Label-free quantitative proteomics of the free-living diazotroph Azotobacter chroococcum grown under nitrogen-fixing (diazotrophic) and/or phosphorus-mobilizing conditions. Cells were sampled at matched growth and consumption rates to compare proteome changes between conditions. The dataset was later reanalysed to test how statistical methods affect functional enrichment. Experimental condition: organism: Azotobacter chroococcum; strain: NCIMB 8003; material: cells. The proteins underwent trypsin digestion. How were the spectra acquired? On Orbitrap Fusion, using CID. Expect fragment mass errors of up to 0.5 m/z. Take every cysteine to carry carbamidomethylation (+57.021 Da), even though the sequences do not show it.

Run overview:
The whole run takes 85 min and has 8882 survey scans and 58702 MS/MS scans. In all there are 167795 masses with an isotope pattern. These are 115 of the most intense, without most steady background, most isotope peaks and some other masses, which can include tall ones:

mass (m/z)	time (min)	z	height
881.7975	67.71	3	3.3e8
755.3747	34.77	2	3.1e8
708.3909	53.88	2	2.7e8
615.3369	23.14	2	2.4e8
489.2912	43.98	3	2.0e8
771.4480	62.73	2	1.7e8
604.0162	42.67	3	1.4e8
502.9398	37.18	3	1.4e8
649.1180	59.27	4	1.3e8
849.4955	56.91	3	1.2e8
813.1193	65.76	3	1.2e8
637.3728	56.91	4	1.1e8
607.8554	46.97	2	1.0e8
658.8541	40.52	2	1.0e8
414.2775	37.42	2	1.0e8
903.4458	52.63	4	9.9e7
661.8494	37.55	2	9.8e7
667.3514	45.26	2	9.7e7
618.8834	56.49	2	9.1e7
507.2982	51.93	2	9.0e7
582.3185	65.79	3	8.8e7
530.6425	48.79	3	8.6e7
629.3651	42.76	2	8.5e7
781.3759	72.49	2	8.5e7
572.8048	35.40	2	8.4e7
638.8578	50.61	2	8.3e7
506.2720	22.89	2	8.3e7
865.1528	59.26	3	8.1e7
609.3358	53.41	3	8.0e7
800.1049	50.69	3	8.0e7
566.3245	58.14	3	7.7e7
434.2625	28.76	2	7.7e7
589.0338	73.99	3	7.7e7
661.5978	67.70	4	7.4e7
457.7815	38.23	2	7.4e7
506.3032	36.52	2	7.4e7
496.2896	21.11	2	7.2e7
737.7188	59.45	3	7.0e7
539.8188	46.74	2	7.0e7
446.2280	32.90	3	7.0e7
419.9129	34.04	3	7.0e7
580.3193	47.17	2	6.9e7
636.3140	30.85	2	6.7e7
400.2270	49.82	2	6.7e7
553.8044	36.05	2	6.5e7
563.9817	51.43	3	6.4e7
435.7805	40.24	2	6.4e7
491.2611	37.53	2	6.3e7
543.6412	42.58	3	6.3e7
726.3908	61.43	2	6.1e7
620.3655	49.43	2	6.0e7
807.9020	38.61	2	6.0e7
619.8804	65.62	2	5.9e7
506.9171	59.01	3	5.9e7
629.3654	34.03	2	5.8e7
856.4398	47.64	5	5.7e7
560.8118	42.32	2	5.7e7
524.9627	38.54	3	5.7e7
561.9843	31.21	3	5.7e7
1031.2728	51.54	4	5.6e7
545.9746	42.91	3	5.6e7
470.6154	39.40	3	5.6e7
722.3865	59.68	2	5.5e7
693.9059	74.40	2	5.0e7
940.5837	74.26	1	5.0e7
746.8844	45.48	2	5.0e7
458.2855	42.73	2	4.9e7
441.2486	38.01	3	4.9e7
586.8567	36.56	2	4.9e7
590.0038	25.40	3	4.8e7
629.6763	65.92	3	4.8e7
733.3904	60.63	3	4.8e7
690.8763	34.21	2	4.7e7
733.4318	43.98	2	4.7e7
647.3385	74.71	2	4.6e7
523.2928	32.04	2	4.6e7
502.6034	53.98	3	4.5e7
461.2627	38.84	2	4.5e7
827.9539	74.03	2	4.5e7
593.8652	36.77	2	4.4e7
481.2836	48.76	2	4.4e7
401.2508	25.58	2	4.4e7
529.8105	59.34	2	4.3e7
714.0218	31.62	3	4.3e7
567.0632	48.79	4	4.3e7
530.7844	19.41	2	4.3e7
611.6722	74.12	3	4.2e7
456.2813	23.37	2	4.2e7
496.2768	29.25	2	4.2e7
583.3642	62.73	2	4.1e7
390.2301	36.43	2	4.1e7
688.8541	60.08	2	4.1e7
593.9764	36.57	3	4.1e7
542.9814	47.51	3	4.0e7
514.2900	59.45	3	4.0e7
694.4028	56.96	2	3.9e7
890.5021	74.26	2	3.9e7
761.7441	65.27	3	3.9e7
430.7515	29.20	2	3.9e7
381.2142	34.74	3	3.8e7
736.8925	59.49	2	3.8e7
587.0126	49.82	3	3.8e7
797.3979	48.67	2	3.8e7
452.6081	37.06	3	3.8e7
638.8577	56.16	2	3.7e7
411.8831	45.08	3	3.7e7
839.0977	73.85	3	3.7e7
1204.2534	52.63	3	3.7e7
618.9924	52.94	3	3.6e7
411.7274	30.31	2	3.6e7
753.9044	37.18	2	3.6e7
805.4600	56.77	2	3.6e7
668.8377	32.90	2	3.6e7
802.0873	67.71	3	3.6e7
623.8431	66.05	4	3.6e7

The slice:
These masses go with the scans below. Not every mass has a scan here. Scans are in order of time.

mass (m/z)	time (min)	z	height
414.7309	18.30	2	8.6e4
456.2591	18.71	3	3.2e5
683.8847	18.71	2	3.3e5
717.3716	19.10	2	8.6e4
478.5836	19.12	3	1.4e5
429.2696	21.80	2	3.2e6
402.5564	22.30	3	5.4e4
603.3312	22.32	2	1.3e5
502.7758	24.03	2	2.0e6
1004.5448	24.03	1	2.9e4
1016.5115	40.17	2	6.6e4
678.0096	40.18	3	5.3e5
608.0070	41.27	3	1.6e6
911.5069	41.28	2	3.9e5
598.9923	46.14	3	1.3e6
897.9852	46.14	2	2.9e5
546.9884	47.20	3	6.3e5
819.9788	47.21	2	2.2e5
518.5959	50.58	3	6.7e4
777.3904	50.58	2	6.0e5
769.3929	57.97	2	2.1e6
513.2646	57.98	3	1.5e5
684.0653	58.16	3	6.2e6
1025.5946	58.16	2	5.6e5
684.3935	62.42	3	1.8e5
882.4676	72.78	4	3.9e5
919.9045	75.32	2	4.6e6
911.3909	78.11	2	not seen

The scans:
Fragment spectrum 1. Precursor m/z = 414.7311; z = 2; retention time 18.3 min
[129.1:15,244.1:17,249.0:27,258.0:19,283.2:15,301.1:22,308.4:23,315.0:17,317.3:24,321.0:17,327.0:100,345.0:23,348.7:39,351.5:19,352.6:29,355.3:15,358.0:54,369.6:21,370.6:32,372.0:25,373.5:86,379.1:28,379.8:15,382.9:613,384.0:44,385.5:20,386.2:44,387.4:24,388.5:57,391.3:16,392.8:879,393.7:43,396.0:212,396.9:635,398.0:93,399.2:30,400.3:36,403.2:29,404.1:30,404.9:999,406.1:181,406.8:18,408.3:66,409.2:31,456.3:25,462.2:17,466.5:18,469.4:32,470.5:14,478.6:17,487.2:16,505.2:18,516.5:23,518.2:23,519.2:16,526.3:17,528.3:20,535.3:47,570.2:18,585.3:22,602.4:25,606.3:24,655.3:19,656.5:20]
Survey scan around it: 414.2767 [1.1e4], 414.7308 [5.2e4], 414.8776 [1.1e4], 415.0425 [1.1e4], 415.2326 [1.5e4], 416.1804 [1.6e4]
Matched peaks: nothing assigned
Top candidate: unidentified

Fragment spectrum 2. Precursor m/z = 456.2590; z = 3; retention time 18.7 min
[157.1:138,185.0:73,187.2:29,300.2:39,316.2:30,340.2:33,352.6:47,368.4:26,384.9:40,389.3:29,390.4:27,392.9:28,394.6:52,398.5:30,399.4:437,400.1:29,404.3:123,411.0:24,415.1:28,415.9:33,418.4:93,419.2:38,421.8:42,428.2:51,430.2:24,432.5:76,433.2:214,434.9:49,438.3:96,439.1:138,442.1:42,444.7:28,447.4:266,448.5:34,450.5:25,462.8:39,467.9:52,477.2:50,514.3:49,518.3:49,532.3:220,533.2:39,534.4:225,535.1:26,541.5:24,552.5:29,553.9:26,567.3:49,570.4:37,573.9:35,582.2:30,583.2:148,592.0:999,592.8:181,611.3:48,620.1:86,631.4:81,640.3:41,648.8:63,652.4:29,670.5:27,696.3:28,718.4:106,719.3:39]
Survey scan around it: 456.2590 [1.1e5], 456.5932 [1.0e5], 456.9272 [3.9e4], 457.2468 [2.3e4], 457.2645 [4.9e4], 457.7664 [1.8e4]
Matched peaks: y4 433.2; y5 +V 532.3; y6 +V 631.4; y10++ 534.4; y11++ +D 592.0; b8++ 418.4; b7-H2O 718.4; a2 157.1; y5 isotope 533.2; b7-H2O isotope 719.3
Top candidate: AIDNGKHVVTANK (prob. 99%)

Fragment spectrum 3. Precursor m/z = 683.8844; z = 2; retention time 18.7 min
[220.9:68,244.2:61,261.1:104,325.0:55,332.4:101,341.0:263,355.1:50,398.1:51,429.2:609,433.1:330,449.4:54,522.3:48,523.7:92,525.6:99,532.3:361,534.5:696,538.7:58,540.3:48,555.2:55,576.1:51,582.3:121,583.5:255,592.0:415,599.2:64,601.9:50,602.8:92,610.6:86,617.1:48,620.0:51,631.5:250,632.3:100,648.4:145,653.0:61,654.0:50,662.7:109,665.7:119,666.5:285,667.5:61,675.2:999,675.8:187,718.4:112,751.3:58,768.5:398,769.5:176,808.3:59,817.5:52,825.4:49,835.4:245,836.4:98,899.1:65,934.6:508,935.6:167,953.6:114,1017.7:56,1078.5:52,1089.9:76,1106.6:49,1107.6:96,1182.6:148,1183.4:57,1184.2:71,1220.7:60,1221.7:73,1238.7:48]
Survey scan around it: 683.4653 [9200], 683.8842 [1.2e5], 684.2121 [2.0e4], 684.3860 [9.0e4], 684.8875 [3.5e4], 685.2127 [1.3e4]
Same neutral mass as scan 2, at another charge and at about the same time. The peaks in common include scan 2's y4, y5, y6, y10++ and y11++.
Matched peaks: y2 +NK 261.1; y3 +A 332.4; y4 +T 433.1; y5 +V 532.3; y6 +V 631.5; y7 +H 768.5; y9 +GK 953.6; y10++ +N 534.5; y11 +D 1182.6; y11++ 592.0; y12++ +I 648.4; b6 599.2; b8 +HV 835.4; b9 +V 934.6; b11 +TA 1106.6; b12 +N 1220.7; y2-NH3 244.2; y7-NH3 751.3; b6-NH3 582.3; b7-H2O 718.4; b8-H2O 817.5; b10-H2O 1017.7; a11 1078.5; parent-H2O++ 675.2; parent-NH3++ 675.8; y7 isotope 769.5; b8 isotope 836.4; y11 isotope 1183.4
Top candidate: AIDNGKHVVTANK (prob. 99%)

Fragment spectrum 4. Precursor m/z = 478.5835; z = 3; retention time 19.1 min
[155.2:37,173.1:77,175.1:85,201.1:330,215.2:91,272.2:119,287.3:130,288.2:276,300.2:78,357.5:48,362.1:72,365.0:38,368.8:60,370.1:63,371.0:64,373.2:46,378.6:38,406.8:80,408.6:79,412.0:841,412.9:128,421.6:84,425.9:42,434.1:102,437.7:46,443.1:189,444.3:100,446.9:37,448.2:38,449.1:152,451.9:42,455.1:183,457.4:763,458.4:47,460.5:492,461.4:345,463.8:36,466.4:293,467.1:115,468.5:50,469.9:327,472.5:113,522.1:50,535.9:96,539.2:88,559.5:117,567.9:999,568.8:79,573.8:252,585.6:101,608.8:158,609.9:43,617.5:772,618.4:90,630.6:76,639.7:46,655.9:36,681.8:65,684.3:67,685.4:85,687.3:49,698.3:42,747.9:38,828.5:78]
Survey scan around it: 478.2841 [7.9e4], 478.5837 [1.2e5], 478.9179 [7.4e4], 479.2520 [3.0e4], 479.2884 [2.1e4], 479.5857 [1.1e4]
Matched peaks: y1 +R 175.1; y2 +L 288.2; y4++ +RE 287.3; y8++ 539.2; y9++ +G 567.9; y10++ +V 617.5; y10+++ 412.0; y11++ +E 681.8; y11+++ 455.1; b2 +AE 201.1; b10++ 573.8; y7-H2O++ 466.4; a2 173.1; a3 272.2; parent-H2O+++ 472.5
Top candidate: AEVGKNM(+15.99)DRELR (prob. 99%)

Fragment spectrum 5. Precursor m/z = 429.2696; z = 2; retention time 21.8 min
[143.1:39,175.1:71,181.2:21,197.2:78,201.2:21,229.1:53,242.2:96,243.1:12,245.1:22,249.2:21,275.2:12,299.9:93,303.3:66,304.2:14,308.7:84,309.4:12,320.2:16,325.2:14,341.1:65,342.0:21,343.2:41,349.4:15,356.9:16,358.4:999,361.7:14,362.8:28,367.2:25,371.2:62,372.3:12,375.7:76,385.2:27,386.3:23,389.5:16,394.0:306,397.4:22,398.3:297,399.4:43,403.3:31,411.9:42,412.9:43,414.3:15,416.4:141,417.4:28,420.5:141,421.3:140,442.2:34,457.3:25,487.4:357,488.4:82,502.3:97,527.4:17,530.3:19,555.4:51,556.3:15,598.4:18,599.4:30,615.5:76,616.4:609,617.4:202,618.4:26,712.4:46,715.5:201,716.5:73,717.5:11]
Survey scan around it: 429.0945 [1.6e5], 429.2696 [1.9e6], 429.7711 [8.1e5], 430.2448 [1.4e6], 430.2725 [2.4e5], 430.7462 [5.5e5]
Matched peaks: y1 +R 175.1; y2 +K 303.3; y3 +L 416.4; y4 +A 487.4; y5 +E 616.4; y5++ 308.7; y6 +V 715.5; y6++ 358.4; y7++ +A 394.0; b2 +AA 143.1; b3 +V 242.2; b4 +E 371.2; b5 +A 442.2; b6 +L 555.4; y3-H2O 398.3; y5-NH3 599.4; y5-H2O++ 299.9; a4 343.2; parent-H2O++ 420.5; b4 isotope 372.3; y3 isotope 417.4; y4 isotope 488.4; b6 isotope 556.3; y5 isotope 617.4; y6 isotope 716.5
Top candidate: AAVEALKR (prob. 99%)

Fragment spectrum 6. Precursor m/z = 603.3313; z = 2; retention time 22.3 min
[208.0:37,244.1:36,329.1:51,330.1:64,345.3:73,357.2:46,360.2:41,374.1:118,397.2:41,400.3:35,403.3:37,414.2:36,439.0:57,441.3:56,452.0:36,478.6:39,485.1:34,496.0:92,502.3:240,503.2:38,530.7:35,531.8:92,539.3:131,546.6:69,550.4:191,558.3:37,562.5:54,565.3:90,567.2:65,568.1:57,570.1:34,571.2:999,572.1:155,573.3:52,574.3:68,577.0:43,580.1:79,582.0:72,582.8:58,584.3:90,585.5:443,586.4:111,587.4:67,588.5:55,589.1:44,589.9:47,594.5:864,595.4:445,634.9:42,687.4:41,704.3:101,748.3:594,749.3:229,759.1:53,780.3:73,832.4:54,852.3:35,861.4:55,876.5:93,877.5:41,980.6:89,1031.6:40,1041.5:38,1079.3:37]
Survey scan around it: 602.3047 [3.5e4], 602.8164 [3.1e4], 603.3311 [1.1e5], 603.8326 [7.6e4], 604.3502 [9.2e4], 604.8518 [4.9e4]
Matched peaks: y3 +AQR 374.1; y4 +Q 502.3; y6 +FV 748.3; y7 +K 876.5; y8++ +N 496.0; y9++ +A 531.8; b4 330.1; b7 +KFV 704.3; b8 +Q 832.4; b10 +AQ 1031.6; y3-NH3 357.2; y5-NH3 584.3; b5-NH3 441.3; b7-NH3 687.4; parent-H2O++ 594.5; y4 isotope 503.2; y6 isotope 749.3; y7 isotope 877.5
Top candidate: GSANKFVQAQR (prob. 99%)

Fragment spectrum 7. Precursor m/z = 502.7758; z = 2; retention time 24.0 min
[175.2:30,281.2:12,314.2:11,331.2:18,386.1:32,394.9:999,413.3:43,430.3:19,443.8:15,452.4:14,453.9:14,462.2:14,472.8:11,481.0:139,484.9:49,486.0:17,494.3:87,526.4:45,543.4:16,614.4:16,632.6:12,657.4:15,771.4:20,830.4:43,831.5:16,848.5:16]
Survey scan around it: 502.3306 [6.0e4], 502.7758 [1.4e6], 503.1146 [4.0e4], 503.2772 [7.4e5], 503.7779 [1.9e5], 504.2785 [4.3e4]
Matched peaks: y1 +R 175.2; y3 +VR 430.3; y6++ +NMI 394.9; b4 462.2; b7 +IVR 830.4; y3-NH3 413.3; y4-NH3 526.4; y6-NH3 771.4; b7 isotope 831.5
Top candidate: TDNMIVRR (prob. 99%)

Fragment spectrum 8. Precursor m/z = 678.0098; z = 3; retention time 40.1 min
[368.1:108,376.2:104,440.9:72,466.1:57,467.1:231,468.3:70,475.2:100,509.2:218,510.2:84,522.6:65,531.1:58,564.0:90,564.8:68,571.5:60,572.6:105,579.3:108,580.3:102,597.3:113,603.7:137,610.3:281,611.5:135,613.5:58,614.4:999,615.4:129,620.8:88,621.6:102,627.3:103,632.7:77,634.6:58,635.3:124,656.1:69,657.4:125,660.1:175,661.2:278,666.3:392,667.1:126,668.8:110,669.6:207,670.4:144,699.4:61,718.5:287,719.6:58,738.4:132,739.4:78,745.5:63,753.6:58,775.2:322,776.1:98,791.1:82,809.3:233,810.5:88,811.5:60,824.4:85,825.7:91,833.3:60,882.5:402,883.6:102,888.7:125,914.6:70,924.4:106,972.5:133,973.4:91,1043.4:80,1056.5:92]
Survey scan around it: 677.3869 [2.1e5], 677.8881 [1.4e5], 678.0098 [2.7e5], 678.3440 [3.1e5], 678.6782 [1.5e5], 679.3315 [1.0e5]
Matched peaks: y4 509.2; y5 +T 610.3; y6 +Q 738.4; y7 +A 809.3; y8 +Y 972.5; y12++ 718.5; y13++ +I 775.2; y14++ +V 824.4; y15++ +Q 888.7; b6 597.3; b15++ 791.1; y4 isotope 510.2; y5 isotope 611.5; y6 isotope 739.4; y7 isotope 810.5; y8 isotope 973.4
Top candidate: QGAQVIGDKYYAQTGYNR (prob. 99%)

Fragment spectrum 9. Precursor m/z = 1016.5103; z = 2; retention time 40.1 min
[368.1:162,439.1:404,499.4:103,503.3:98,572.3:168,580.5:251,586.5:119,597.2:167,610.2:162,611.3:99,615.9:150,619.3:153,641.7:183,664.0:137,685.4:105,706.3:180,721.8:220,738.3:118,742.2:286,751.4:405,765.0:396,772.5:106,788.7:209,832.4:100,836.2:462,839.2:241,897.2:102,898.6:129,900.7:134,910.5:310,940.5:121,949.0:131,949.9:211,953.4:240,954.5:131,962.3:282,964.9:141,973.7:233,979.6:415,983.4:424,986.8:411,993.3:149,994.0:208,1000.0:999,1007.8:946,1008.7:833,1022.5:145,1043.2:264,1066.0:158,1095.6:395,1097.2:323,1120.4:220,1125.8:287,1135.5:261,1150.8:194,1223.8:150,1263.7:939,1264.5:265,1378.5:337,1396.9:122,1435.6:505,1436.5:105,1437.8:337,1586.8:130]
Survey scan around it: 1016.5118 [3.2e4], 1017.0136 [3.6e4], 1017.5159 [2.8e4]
The same neutral mass as scan 8, at another charge and at about the same time. Recurring here: scan 8's b6, y5 and y6.
Matched peaks: y5 610.2; y6 +Q 738.3; y9 +YYA 1135.5; y10 +K 1263.7; y11 +D 1378.5; y12 +G 1435.6; b6 597.2; b11 1223.8; b4-NH3 368.1; b8-H2O 751.4; parent-H2O++ 1007.8; y12 isotope 1436.5
Top candidate: QGAQVIGDKYYAQTGYNR (prob. 90%)

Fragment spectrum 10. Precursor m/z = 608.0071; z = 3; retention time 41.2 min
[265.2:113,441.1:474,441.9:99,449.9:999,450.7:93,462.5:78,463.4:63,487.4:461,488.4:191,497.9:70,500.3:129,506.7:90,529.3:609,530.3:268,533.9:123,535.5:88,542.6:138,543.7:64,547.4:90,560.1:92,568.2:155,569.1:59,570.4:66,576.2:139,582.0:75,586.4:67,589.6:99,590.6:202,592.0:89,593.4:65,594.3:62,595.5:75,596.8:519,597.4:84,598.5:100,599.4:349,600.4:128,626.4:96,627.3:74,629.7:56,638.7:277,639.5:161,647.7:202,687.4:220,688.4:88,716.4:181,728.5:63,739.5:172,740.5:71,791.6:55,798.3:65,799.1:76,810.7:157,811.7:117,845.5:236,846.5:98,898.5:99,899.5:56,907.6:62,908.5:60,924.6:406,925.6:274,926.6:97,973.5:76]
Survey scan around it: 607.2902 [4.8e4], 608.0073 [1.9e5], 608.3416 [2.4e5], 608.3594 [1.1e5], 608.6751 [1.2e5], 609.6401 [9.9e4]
Matched peaks: y4 529.3; y4++ 265.2; y5 +A 600.4; y6 +S 687.4; y8 +PN 898.5; y8++ 449.9; y9++ +N 506.7; y10++ +A 542.6; b6 626.4; b7 +I 739.5; b8 +A 810.7; b9 +N 924.6; b11++ +PN 568.2; b13++ +SA 647.7; b9-NH3 907.6; a6 598.5; y4 isotope 530.3; y6 isotope 688.4; b7 isotope 740.5; y8 isotope 899.5; b9 isotope 925.6
Top candidate: AELKAIIANPNSAPEQR (prob. 99%)

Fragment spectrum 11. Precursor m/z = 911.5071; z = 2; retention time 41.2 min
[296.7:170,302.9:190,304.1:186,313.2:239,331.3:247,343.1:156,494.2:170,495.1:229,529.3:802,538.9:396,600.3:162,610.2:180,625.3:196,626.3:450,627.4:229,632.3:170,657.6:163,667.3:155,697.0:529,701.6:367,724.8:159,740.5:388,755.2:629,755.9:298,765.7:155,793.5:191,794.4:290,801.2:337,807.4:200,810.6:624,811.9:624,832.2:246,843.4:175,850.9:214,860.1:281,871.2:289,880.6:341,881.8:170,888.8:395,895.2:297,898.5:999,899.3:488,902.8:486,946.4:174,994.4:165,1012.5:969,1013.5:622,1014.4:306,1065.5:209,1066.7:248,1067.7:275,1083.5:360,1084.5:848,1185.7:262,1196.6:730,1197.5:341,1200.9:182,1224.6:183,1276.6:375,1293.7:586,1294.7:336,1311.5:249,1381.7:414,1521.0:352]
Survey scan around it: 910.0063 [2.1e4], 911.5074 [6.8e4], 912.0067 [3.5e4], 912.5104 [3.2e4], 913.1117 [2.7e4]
Same neutral mass as scan 10, in a different charge state and at about the same time. Recurring here: scan 10's b6, b8, y4, y5 and y8.
Matched peaks: y4 529.3; y5 +A 600.3; y7 +NS 801.2; y8 +P 898.5; y9 +N 1012.5; y10 +A 1083.5; y11 +I 1196.6; y14++ +KAI 755.2; b6 626.3; b8 +IA 810.6; b13 1293.7; y9-H2O 994.4; y10-H2O 1065.5; b8-NH3 793.5; parent-H2O++ 902.8; b6 isotope 627.4; y8 isotope 899.3; y9 isotope 1013.5; y11 isotope 1197.5; b13 isotope 1294.7
Top candidate: AELKAIIANPNSAPEQR (prob. 99%)

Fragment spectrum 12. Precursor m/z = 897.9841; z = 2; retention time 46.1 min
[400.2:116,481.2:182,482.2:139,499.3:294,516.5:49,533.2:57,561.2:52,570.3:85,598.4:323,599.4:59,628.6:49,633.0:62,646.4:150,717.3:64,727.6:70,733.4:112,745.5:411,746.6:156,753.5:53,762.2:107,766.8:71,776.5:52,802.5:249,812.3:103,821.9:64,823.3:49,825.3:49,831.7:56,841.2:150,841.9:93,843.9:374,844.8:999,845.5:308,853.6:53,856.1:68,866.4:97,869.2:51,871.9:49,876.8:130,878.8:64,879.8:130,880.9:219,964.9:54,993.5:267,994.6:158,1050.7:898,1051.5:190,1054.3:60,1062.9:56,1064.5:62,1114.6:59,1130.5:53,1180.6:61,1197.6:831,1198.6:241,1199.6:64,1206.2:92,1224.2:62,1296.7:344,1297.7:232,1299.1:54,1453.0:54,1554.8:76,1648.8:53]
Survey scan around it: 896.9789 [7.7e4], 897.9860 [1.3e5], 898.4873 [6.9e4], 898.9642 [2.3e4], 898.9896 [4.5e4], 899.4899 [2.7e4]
Matched peaks: y6 646.4; y7 +S 733.4; y9 +PY 993.5; y10 +G 1050.7; y11 +F 1197.6; y12 +V 1296.7; b4 400.2; b5 +V 499.3; b6 +V 598.4; b7 +F 745.5; b8 +G 802.5; b16 1648.8; y11-NH3 1180.6; y14-H2O++ 753.5; b5-H2O 481.2; b7-H2O 727.6; a6 570.3; b7 isotope 746.6; y9 isotope 994.6; y10 isotope 1051.5; y11 isotope 1198.6; y12 isotope 1297.7
Top candidate: VGDKVVFGPYSGNNTIK (prob. 99%)

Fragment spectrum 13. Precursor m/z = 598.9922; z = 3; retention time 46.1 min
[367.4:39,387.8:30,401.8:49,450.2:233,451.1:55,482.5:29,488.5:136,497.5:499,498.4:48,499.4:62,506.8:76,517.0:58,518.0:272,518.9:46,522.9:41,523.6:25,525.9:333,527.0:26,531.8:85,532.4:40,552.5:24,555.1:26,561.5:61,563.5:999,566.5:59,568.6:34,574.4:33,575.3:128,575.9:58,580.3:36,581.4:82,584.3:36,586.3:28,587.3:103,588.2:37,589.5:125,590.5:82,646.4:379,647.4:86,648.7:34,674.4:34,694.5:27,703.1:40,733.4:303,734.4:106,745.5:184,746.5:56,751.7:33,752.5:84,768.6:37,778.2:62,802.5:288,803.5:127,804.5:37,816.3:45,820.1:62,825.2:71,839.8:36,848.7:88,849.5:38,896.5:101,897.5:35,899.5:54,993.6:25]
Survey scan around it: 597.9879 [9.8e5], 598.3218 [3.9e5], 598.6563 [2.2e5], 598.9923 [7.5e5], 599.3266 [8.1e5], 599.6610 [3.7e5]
The same neutral mass as scan 12, at another charge and at about the same time. Recurring here: scan 12's b5, b7, b8, y6, y7 and y9.
Matched peaks: y5 589.5; y6 +G 646.4; y7 +S 733.4; y8 +Y 896.5; y9 +P 993.6; y9++ 497.5; y10++ +G 525.9; y15++ 820.1; y16++ +G 848.7; b5 499.4; b7 +VF 745.5; b8 +G 802.5; b8++ 401.8; b9 +P 899.5; b9++ 450.2; b10++ +Y 531.8; b11++ +S 575.3; b15++ 768.6; y9-H2O++ 488.5; b6-NH3 581.4; y6 isotope 647.4; y7 isotope 734.4; b7 isotope 746.5; b8 isotope 803.5; y8 isotope 897.5
Top candidate: VGDKVVFGPYSGNNTIK (prob. 99%)

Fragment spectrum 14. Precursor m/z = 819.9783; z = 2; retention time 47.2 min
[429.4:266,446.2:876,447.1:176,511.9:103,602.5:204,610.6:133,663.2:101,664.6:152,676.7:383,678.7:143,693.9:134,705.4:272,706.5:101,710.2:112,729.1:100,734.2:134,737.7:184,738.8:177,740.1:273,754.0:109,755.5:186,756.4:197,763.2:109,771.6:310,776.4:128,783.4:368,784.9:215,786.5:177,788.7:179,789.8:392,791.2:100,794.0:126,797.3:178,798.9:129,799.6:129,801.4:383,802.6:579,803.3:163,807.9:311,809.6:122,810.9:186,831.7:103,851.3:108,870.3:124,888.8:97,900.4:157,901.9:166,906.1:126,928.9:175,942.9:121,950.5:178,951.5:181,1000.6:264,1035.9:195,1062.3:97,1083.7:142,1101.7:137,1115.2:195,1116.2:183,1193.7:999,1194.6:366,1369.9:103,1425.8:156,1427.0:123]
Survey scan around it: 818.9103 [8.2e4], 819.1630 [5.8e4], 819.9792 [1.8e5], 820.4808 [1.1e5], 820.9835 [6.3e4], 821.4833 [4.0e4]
Matched peaks: y4 446.2; y7 +VQD 788.7; y9 +VL 1000.6; y10 +T 1101.7; y14 1425.8; b9 851.3; b10 +V 950.5; b12 +QD 1193.7; b14++ +GT 676.7; y4-NH3 429.4; parent-H2O++ 810.9; y4 isotope 447.1; b12 isotope 1194.6; y14 isotope 1427.0
Top candidate: GRGPVATVLVQDGTLR (prob. 99%)

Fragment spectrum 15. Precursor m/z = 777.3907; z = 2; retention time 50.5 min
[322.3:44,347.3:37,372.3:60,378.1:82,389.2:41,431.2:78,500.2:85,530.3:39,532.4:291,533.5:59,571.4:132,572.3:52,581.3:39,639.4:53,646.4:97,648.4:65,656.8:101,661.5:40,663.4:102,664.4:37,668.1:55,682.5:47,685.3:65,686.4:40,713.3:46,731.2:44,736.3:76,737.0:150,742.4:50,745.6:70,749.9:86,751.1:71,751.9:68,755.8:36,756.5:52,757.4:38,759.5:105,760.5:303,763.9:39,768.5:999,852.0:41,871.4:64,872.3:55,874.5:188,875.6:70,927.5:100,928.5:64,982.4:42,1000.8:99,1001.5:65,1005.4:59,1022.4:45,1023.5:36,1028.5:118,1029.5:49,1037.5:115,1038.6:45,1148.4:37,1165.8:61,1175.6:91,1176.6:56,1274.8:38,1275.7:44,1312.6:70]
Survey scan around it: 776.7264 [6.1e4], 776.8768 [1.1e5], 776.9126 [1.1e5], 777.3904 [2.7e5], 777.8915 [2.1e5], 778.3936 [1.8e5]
Matched peaks: y2 +FR 322.3; y4 +PL 532.4; y5 +N 646.4; y6 +N 760.5; y7 +N 874.5; y8 +Y 1037.5; y10 +M(+15.99)Q 1312.6; y10++ 656.8; b3 +QIM(+15.99) 389.2; b8 1022.4; y6-H2O 742.4; b3-NH3 372.3; b4-NH3 500.2; b5-NH3 663.4; b8-NH3 1005.4; parent-H2O++ 768.5; y4 isotope 533.5; b5-NH3 isotope 664.4; y7 isotope 875.6; b8 isotope 1023.5; y8 isotope 1038.6
Top candidate: QIM(+15.99)QYNNNPLFR (prob. 99%)

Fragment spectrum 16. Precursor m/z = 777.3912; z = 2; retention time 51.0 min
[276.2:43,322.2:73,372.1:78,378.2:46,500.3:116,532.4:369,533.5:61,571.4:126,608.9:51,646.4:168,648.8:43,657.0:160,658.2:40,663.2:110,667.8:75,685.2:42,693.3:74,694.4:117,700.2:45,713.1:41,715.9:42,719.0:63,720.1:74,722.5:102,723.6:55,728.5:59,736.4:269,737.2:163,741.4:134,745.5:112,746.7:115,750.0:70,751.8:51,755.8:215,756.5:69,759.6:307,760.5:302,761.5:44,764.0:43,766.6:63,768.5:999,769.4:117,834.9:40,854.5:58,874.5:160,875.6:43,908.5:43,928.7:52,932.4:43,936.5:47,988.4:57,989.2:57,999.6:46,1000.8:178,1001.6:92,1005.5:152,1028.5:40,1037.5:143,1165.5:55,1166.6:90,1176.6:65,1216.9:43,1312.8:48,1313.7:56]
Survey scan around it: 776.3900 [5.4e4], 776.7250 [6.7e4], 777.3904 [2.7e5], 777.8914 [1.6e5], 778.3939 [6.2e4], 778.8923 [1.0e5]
Same precursor as scan 15. The peaks in common include that scan's y2, y4, y5, y7, y8, y10 and y10++.
Matched peaks: y2 +FR 322.2; y4 +PL 532.4; y5 +N 646.4; y7 +NN 874.5; y8 +Y 1037.5; y10 +M(+15.99)Q 1312.8; y10++ 657.0; b7 908.5; b3-NH3 372.1; b4-NH3 500.3; b5-NH3 663.2; b8-NH3 1005.5; parent-H2O++ 768.5; y4 isotope 533.5; y7 isotope 875.6
Top candidate: QIM(+15.99)QYNNNPLFR (prob. 99%)

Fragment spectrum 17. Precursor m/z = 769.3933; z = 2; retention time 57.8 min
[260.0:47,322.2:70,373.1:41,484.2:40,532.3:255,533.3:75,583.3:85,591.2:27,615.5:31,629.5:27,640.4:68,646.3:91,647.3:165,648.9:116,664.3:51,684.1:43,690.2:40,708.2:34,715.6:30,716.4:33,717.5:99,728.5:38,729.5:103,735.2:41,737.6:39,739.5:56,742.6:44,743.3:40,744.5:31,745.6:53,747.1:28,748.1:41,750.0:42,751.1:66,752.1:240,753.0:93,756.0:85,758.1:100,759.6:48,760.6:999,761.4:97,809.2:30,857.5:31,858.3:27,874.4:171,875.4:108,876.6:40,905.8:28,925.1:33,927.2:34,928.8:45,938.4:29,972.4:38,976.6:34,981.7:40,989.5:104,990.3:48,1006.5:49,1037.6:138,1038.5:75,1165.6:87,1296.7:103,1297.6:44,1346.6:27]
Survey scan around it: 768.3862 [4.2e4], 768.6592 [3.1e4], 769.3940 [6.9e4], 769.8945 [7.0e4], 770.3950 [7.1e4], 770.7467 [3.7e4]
Compared with scan 15, the neutral mass is about 15.99 Da lighter. Shared peaks include that scan's y2, y4, y7 and y8. Shifted by that mass, divided by the ion's charge: that scan's b3 to 373.1, b8 to 1006.5, y10 to 1296.7, y10++ to 648.9.
Matched peaks: y2 +FR 322.2; y4 +PL 532.3; y7 +NNN 874.4; y8 +Y 1037.6; y9 +Q 1165.6; y9++ 583.3; y10 +M 1296.7; y10++ 648.9; b3 +QIM 373.1; b5 +QY 664.3; b8 +NNN 1006.5; y6-NH3 743.3; y7-NH3 857.5; b4-NH3 484.2; b5-NH3 647.3; b8-NH3 989.5; b11-NH3 1346.6; y5 or b5-H2O 646.3; parent-H2O++ 760.6; y4 isotope 533.3; b8-NH3 isotope 990.3; y8 isotope 1038.5; y10 isotope 1297.6
Top candidate: QIMQYNNNPLFR (prob. 99%)

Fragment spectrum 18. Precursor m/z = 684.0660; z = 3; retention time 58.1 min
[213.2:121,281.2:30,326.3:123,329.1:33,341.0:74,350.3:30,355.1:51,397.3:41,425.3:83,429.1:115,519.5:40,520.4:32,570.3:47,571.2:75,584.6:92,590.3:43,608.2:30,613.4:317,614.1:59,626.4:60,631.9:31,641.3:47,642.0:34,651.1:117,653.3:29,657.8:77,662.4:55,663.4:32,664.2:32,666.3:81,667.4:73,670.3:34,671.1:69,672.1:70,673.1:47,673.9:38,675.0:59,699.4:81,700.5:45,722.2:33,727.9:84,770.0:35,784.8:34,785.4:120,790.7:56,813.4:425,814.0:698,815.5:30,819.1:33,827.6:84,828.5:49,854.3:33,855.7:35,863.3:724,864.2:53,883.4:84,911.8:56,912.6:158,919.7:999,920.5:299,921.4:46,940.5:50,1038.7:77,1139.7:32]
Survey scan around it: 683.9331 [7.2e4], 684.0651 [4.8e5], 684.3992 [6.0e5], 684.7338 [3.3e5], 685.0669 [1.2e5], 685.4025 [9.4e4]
Matched peaks: y7 699.4; y9 +GA 827.6; y10 +I 940.5; y12++ +VK 584.6; y13++ +D 642.0; y15++ +GD 727.9; y17++ +GN 813.4; y18++ +V 863.3; y19++ +L 919.7; y19+++ 613.4; y20+++ +L 651.1; b2 +VL 213.2; b3 +L 326.3; b4 +V 425.3; b7 +GNG 653.3; b9 +DD 883.4; y7 isotope 700.5; y9 isotope 828.5
Top candidate: VLLVGNGDDVKIGAPVVEGAK (prob. 99%)

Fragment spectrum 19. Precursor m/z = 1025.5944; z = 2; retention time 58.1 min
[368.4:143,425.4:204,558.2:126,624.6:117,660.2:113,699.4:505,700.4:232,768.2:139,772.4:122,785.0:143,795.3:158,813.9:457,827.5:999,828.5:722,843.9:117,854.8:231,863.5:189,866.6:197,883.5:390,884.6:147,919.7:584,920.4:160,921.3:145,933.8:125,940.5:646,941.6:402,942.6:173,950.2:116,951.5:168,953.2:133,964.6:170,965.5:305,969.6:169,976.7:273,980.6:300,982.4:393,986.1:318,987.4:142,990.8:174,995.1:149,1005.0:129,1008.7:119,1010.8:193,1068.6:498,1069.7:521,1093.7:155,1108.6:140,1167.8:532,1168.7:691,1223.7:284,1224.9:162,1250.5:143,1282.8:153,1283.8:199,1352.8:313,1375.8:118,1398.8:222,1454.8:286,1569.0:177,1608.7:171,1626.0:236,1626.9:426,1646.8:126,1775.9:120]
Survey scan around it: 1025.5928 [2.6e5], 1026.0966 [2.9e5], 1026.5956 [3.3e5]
Same neutral mass as scan 18, at another charge and at about the same time. Recurring here: scan 18's b4, b9, y7, y9, y10 and y19++.
Matched peaks: y7 699.4; y9 +GA 827.5; y10 +I 940.5; y11 +K 1068.6; y12 +V 1167.8; y13 +D 1282.8; y15 +GD 1454.8; y16 +N 1569.0; y16++ 785.0; y17 +G 1626.0; y17++ 813.9; y19++ +LV 919.7; b4 425.4; b9 883.5; b10 +V 982.4; b12 +KI 1223.7; b17 1646.8; b18 +E 1775.9; b9-NH3 866.6; b10-H2O 964.6; b10-NH3 965.5; b11-NH3 1093.7; y7 isotope 700.4; b9 isotope 884.6; y10 isotope 941.6
Top candidate: VLLVGNGDDVKIGAPVVEGAK (prob. 99%)

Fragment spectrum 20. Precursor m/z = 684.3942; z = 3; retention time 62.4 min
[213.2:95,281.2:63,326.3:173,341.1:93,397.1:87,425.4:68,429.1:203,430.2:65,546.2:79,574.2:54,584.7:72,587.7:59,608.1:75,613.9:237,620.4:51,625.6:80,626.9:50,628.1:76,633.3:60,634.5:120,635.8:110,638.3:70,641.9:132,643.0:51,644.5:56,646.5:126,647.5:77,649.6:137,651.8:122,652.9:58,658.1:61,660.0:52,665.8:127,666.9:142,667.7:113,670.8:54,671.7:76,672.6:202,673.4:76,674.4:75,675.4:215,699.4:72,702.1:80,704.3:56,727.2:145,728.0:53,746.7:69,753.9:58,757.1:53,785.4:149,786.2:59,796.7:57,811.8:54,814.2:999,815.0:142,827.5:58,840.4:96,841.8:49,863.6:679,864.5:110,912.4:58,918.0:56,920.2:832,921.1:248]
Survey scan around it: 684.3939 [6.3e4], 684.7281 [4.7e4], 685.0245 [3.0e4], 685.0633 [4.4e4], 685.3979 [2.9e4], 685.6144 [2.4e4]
Against scan 18, this peptide measures about 0.98 Da heavier. Recurring here: scan 18's b2, b3, b4, y9 and y18++.
Matched peaks: y9 827.5; y16++ 785.4; y17++ +G 814.2; y18++ +V 863.6; y19++ +L 920.2; y19+++ 613.9; b2 +VL 213.2; b3 +L 326.3; b4 +V 425.4
Top candidate: VLLVGN(+0.98)GDDVKIGAPVVEGAK (prob. 85%) / none of these (prob. 15%)

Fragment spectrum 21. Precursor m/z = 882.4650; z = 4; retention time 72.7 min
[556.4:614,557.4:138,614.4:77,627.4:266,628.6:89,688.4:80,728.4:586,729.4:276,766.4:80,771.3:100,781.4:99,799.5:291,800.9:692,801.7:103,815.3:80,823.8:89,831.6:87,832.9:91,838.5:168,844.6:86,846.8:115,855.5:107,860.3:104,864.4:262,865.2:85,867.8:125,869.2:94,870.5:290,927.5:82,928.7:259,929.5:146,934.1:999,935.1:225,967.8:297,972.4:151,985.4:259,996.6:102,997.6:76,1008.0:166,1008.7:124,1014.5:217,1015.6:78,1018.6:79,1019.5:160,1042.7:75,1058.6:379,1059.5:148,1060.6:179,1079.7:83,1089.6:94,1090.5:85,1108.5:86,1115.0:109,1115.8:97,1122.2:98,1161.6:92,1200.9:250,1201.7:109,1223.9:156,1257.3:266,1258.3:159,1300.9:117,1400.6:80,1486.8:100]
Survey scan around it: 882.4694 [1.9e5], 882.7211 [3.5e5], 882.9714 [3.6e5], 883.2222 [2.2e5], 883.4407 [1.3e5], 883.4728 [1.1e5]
Matched peaks: y5 556.4; y6 +A 627.4; y7 +T 728.4; y8 +A 799.5; y9 +Q 927.5; y10 +S 1014.5; y20++ 1058.6; b10 996.6; b21++ 1108.5; b23+++ +NA 800.9; b25++ +LS 1300.9; b27++ +QA 1400.6; b27+++ 934.1; b24++ or y24-H2O++ 1257.3; y5 isotope 557.4; y6 isotope 628.6; y7 isotope 729.4; y10 isotope 1015.6
Top candidate: AVADLE(+14.02)AALKGDDKAQIESQM(+15.99)NALSQATAPLAQK (prob. 10%) / AVAD(+14.02)LEAALKGDDKAQIESQM(+15.99)NALSQATAPLAQK (prob. 10%) / AVADLEAALKGDDKAQIE(+14.02)SQM(+15.99)NALSQATAPLAQK (prob. 5%) / none of these (prob. 75%)
The doubt is over which residue is modified.

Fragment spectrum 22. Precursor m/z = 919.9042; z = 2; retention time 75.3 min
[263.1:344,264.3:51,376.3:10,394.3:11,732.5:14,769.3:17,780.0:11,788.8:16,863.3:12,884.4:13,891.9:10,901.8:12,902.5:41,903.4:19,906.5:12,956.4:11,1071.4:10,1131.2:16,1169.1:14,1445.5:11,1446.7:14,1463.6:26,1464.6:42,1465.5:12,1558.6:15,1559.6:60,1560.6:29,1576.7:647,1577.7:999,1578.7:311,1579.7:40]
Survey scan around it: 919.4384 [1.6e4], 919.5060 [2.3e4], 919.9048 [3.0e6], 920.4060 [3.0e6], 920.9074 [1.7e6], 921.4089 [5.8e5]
Matched peaks: y2 +PF 263.1; b4 394.3; b8 884.4; b13 1463.6; b14 +I 1576.7; b14-NH3 1559.6; b14-NH3 isotope 1560.6
Top candidate: QPPAPDYDSFDDDIPF (prob. 90%)

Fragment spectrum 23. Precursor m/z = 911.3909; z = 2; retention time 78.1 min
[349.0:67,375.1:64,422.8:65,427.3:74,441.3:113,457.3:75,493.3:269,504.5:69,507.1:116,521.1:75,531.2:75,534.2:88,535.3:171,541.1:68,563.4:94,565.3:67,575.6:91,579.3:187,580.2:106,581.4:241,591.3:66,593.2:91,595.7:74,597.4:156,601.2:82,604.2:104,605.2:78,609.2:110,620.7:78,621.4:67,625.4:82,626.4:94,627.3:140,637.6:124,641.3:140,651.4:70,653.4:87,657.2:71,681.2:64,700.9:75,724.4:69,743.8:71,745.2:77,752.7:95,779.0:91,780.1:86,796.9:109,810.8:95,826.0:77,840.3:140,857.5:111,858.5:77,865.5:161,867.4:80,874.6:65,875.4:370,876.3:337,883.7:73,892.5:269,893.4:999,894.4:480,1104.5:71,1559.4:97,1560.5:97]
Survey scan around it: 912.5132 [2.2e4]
Matched peaks: b8 867.4; b14 1559.4; b5-NH3 457.3; a7 724.4; b14 isotope 1560.5
Top candidate: (-17.03)-QPPAPDYDSFDDDIPF (prob. 60%) / none of these (prob. 40%)

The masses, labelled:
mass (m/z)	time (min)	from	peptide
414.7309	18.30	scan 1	not assigned
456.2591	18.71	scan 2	AIDNGKHVVTANK
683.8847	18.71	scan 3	AIDNGKHVVTANK
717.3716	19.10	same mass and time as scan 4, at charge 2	AEVGKNM(+15.99)DRELR
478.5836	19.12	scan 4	AEVGKNM(+15.99)DRELR
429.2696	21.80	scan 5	AAVEALKR
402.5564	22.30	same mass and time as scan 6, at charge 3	GSANKFVQAQR
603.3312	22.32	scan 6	GSANKFVQAQR
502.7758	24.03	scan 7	TDNMIVRR
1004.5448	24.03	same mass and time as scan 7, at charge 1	TDNMIVRR
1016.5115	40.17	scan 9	QGAQVIGDKYYAQTGYNR
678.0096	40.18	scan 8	QGAQVIGDKYYAQTGYNR
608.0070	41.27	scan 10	AELKAIIANPNSAPEQR
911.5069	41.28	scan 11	AELKAIIANPNSAPEQR
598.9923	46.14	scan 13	VGDKVVFGPYSGNNTIK
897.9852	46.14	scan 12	VGDKVVFGPYSGNNTIK
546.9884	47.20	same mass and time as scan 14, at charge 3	GRGPVATVLVQDGTLR
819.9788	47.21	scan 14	GRGPVATVLVQDGTLR
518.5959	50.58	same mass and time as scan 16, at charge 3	QIM(+15.99)QYNNNPLFR
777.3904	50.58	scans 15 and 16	QIM(+15.99)QYNNNPLFR
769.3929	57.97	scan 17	QIMQYNNNPLFR
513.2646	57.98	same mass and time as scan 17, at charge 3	QIMQYNNNPLFR
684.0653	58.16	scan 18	VLLVGNGDDVKIGAPVVEGAK
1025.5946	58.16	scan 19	VLLVGNGDDVKIGAPVVEGAK
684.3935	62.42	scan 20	VLLVGN(+0.98)GDDVKIGAPVVEGAK
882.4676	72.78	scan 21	AVADLE(+14.02)AALKGDDKAQIESQM(+15.99)NALSQATAPLAQK (only a guess)
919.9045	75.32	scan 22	QPPAPDYDSFDDDIPF
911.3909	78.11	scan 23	(-17.03)-QPPAPDYDSFDDDIPF (uncertain)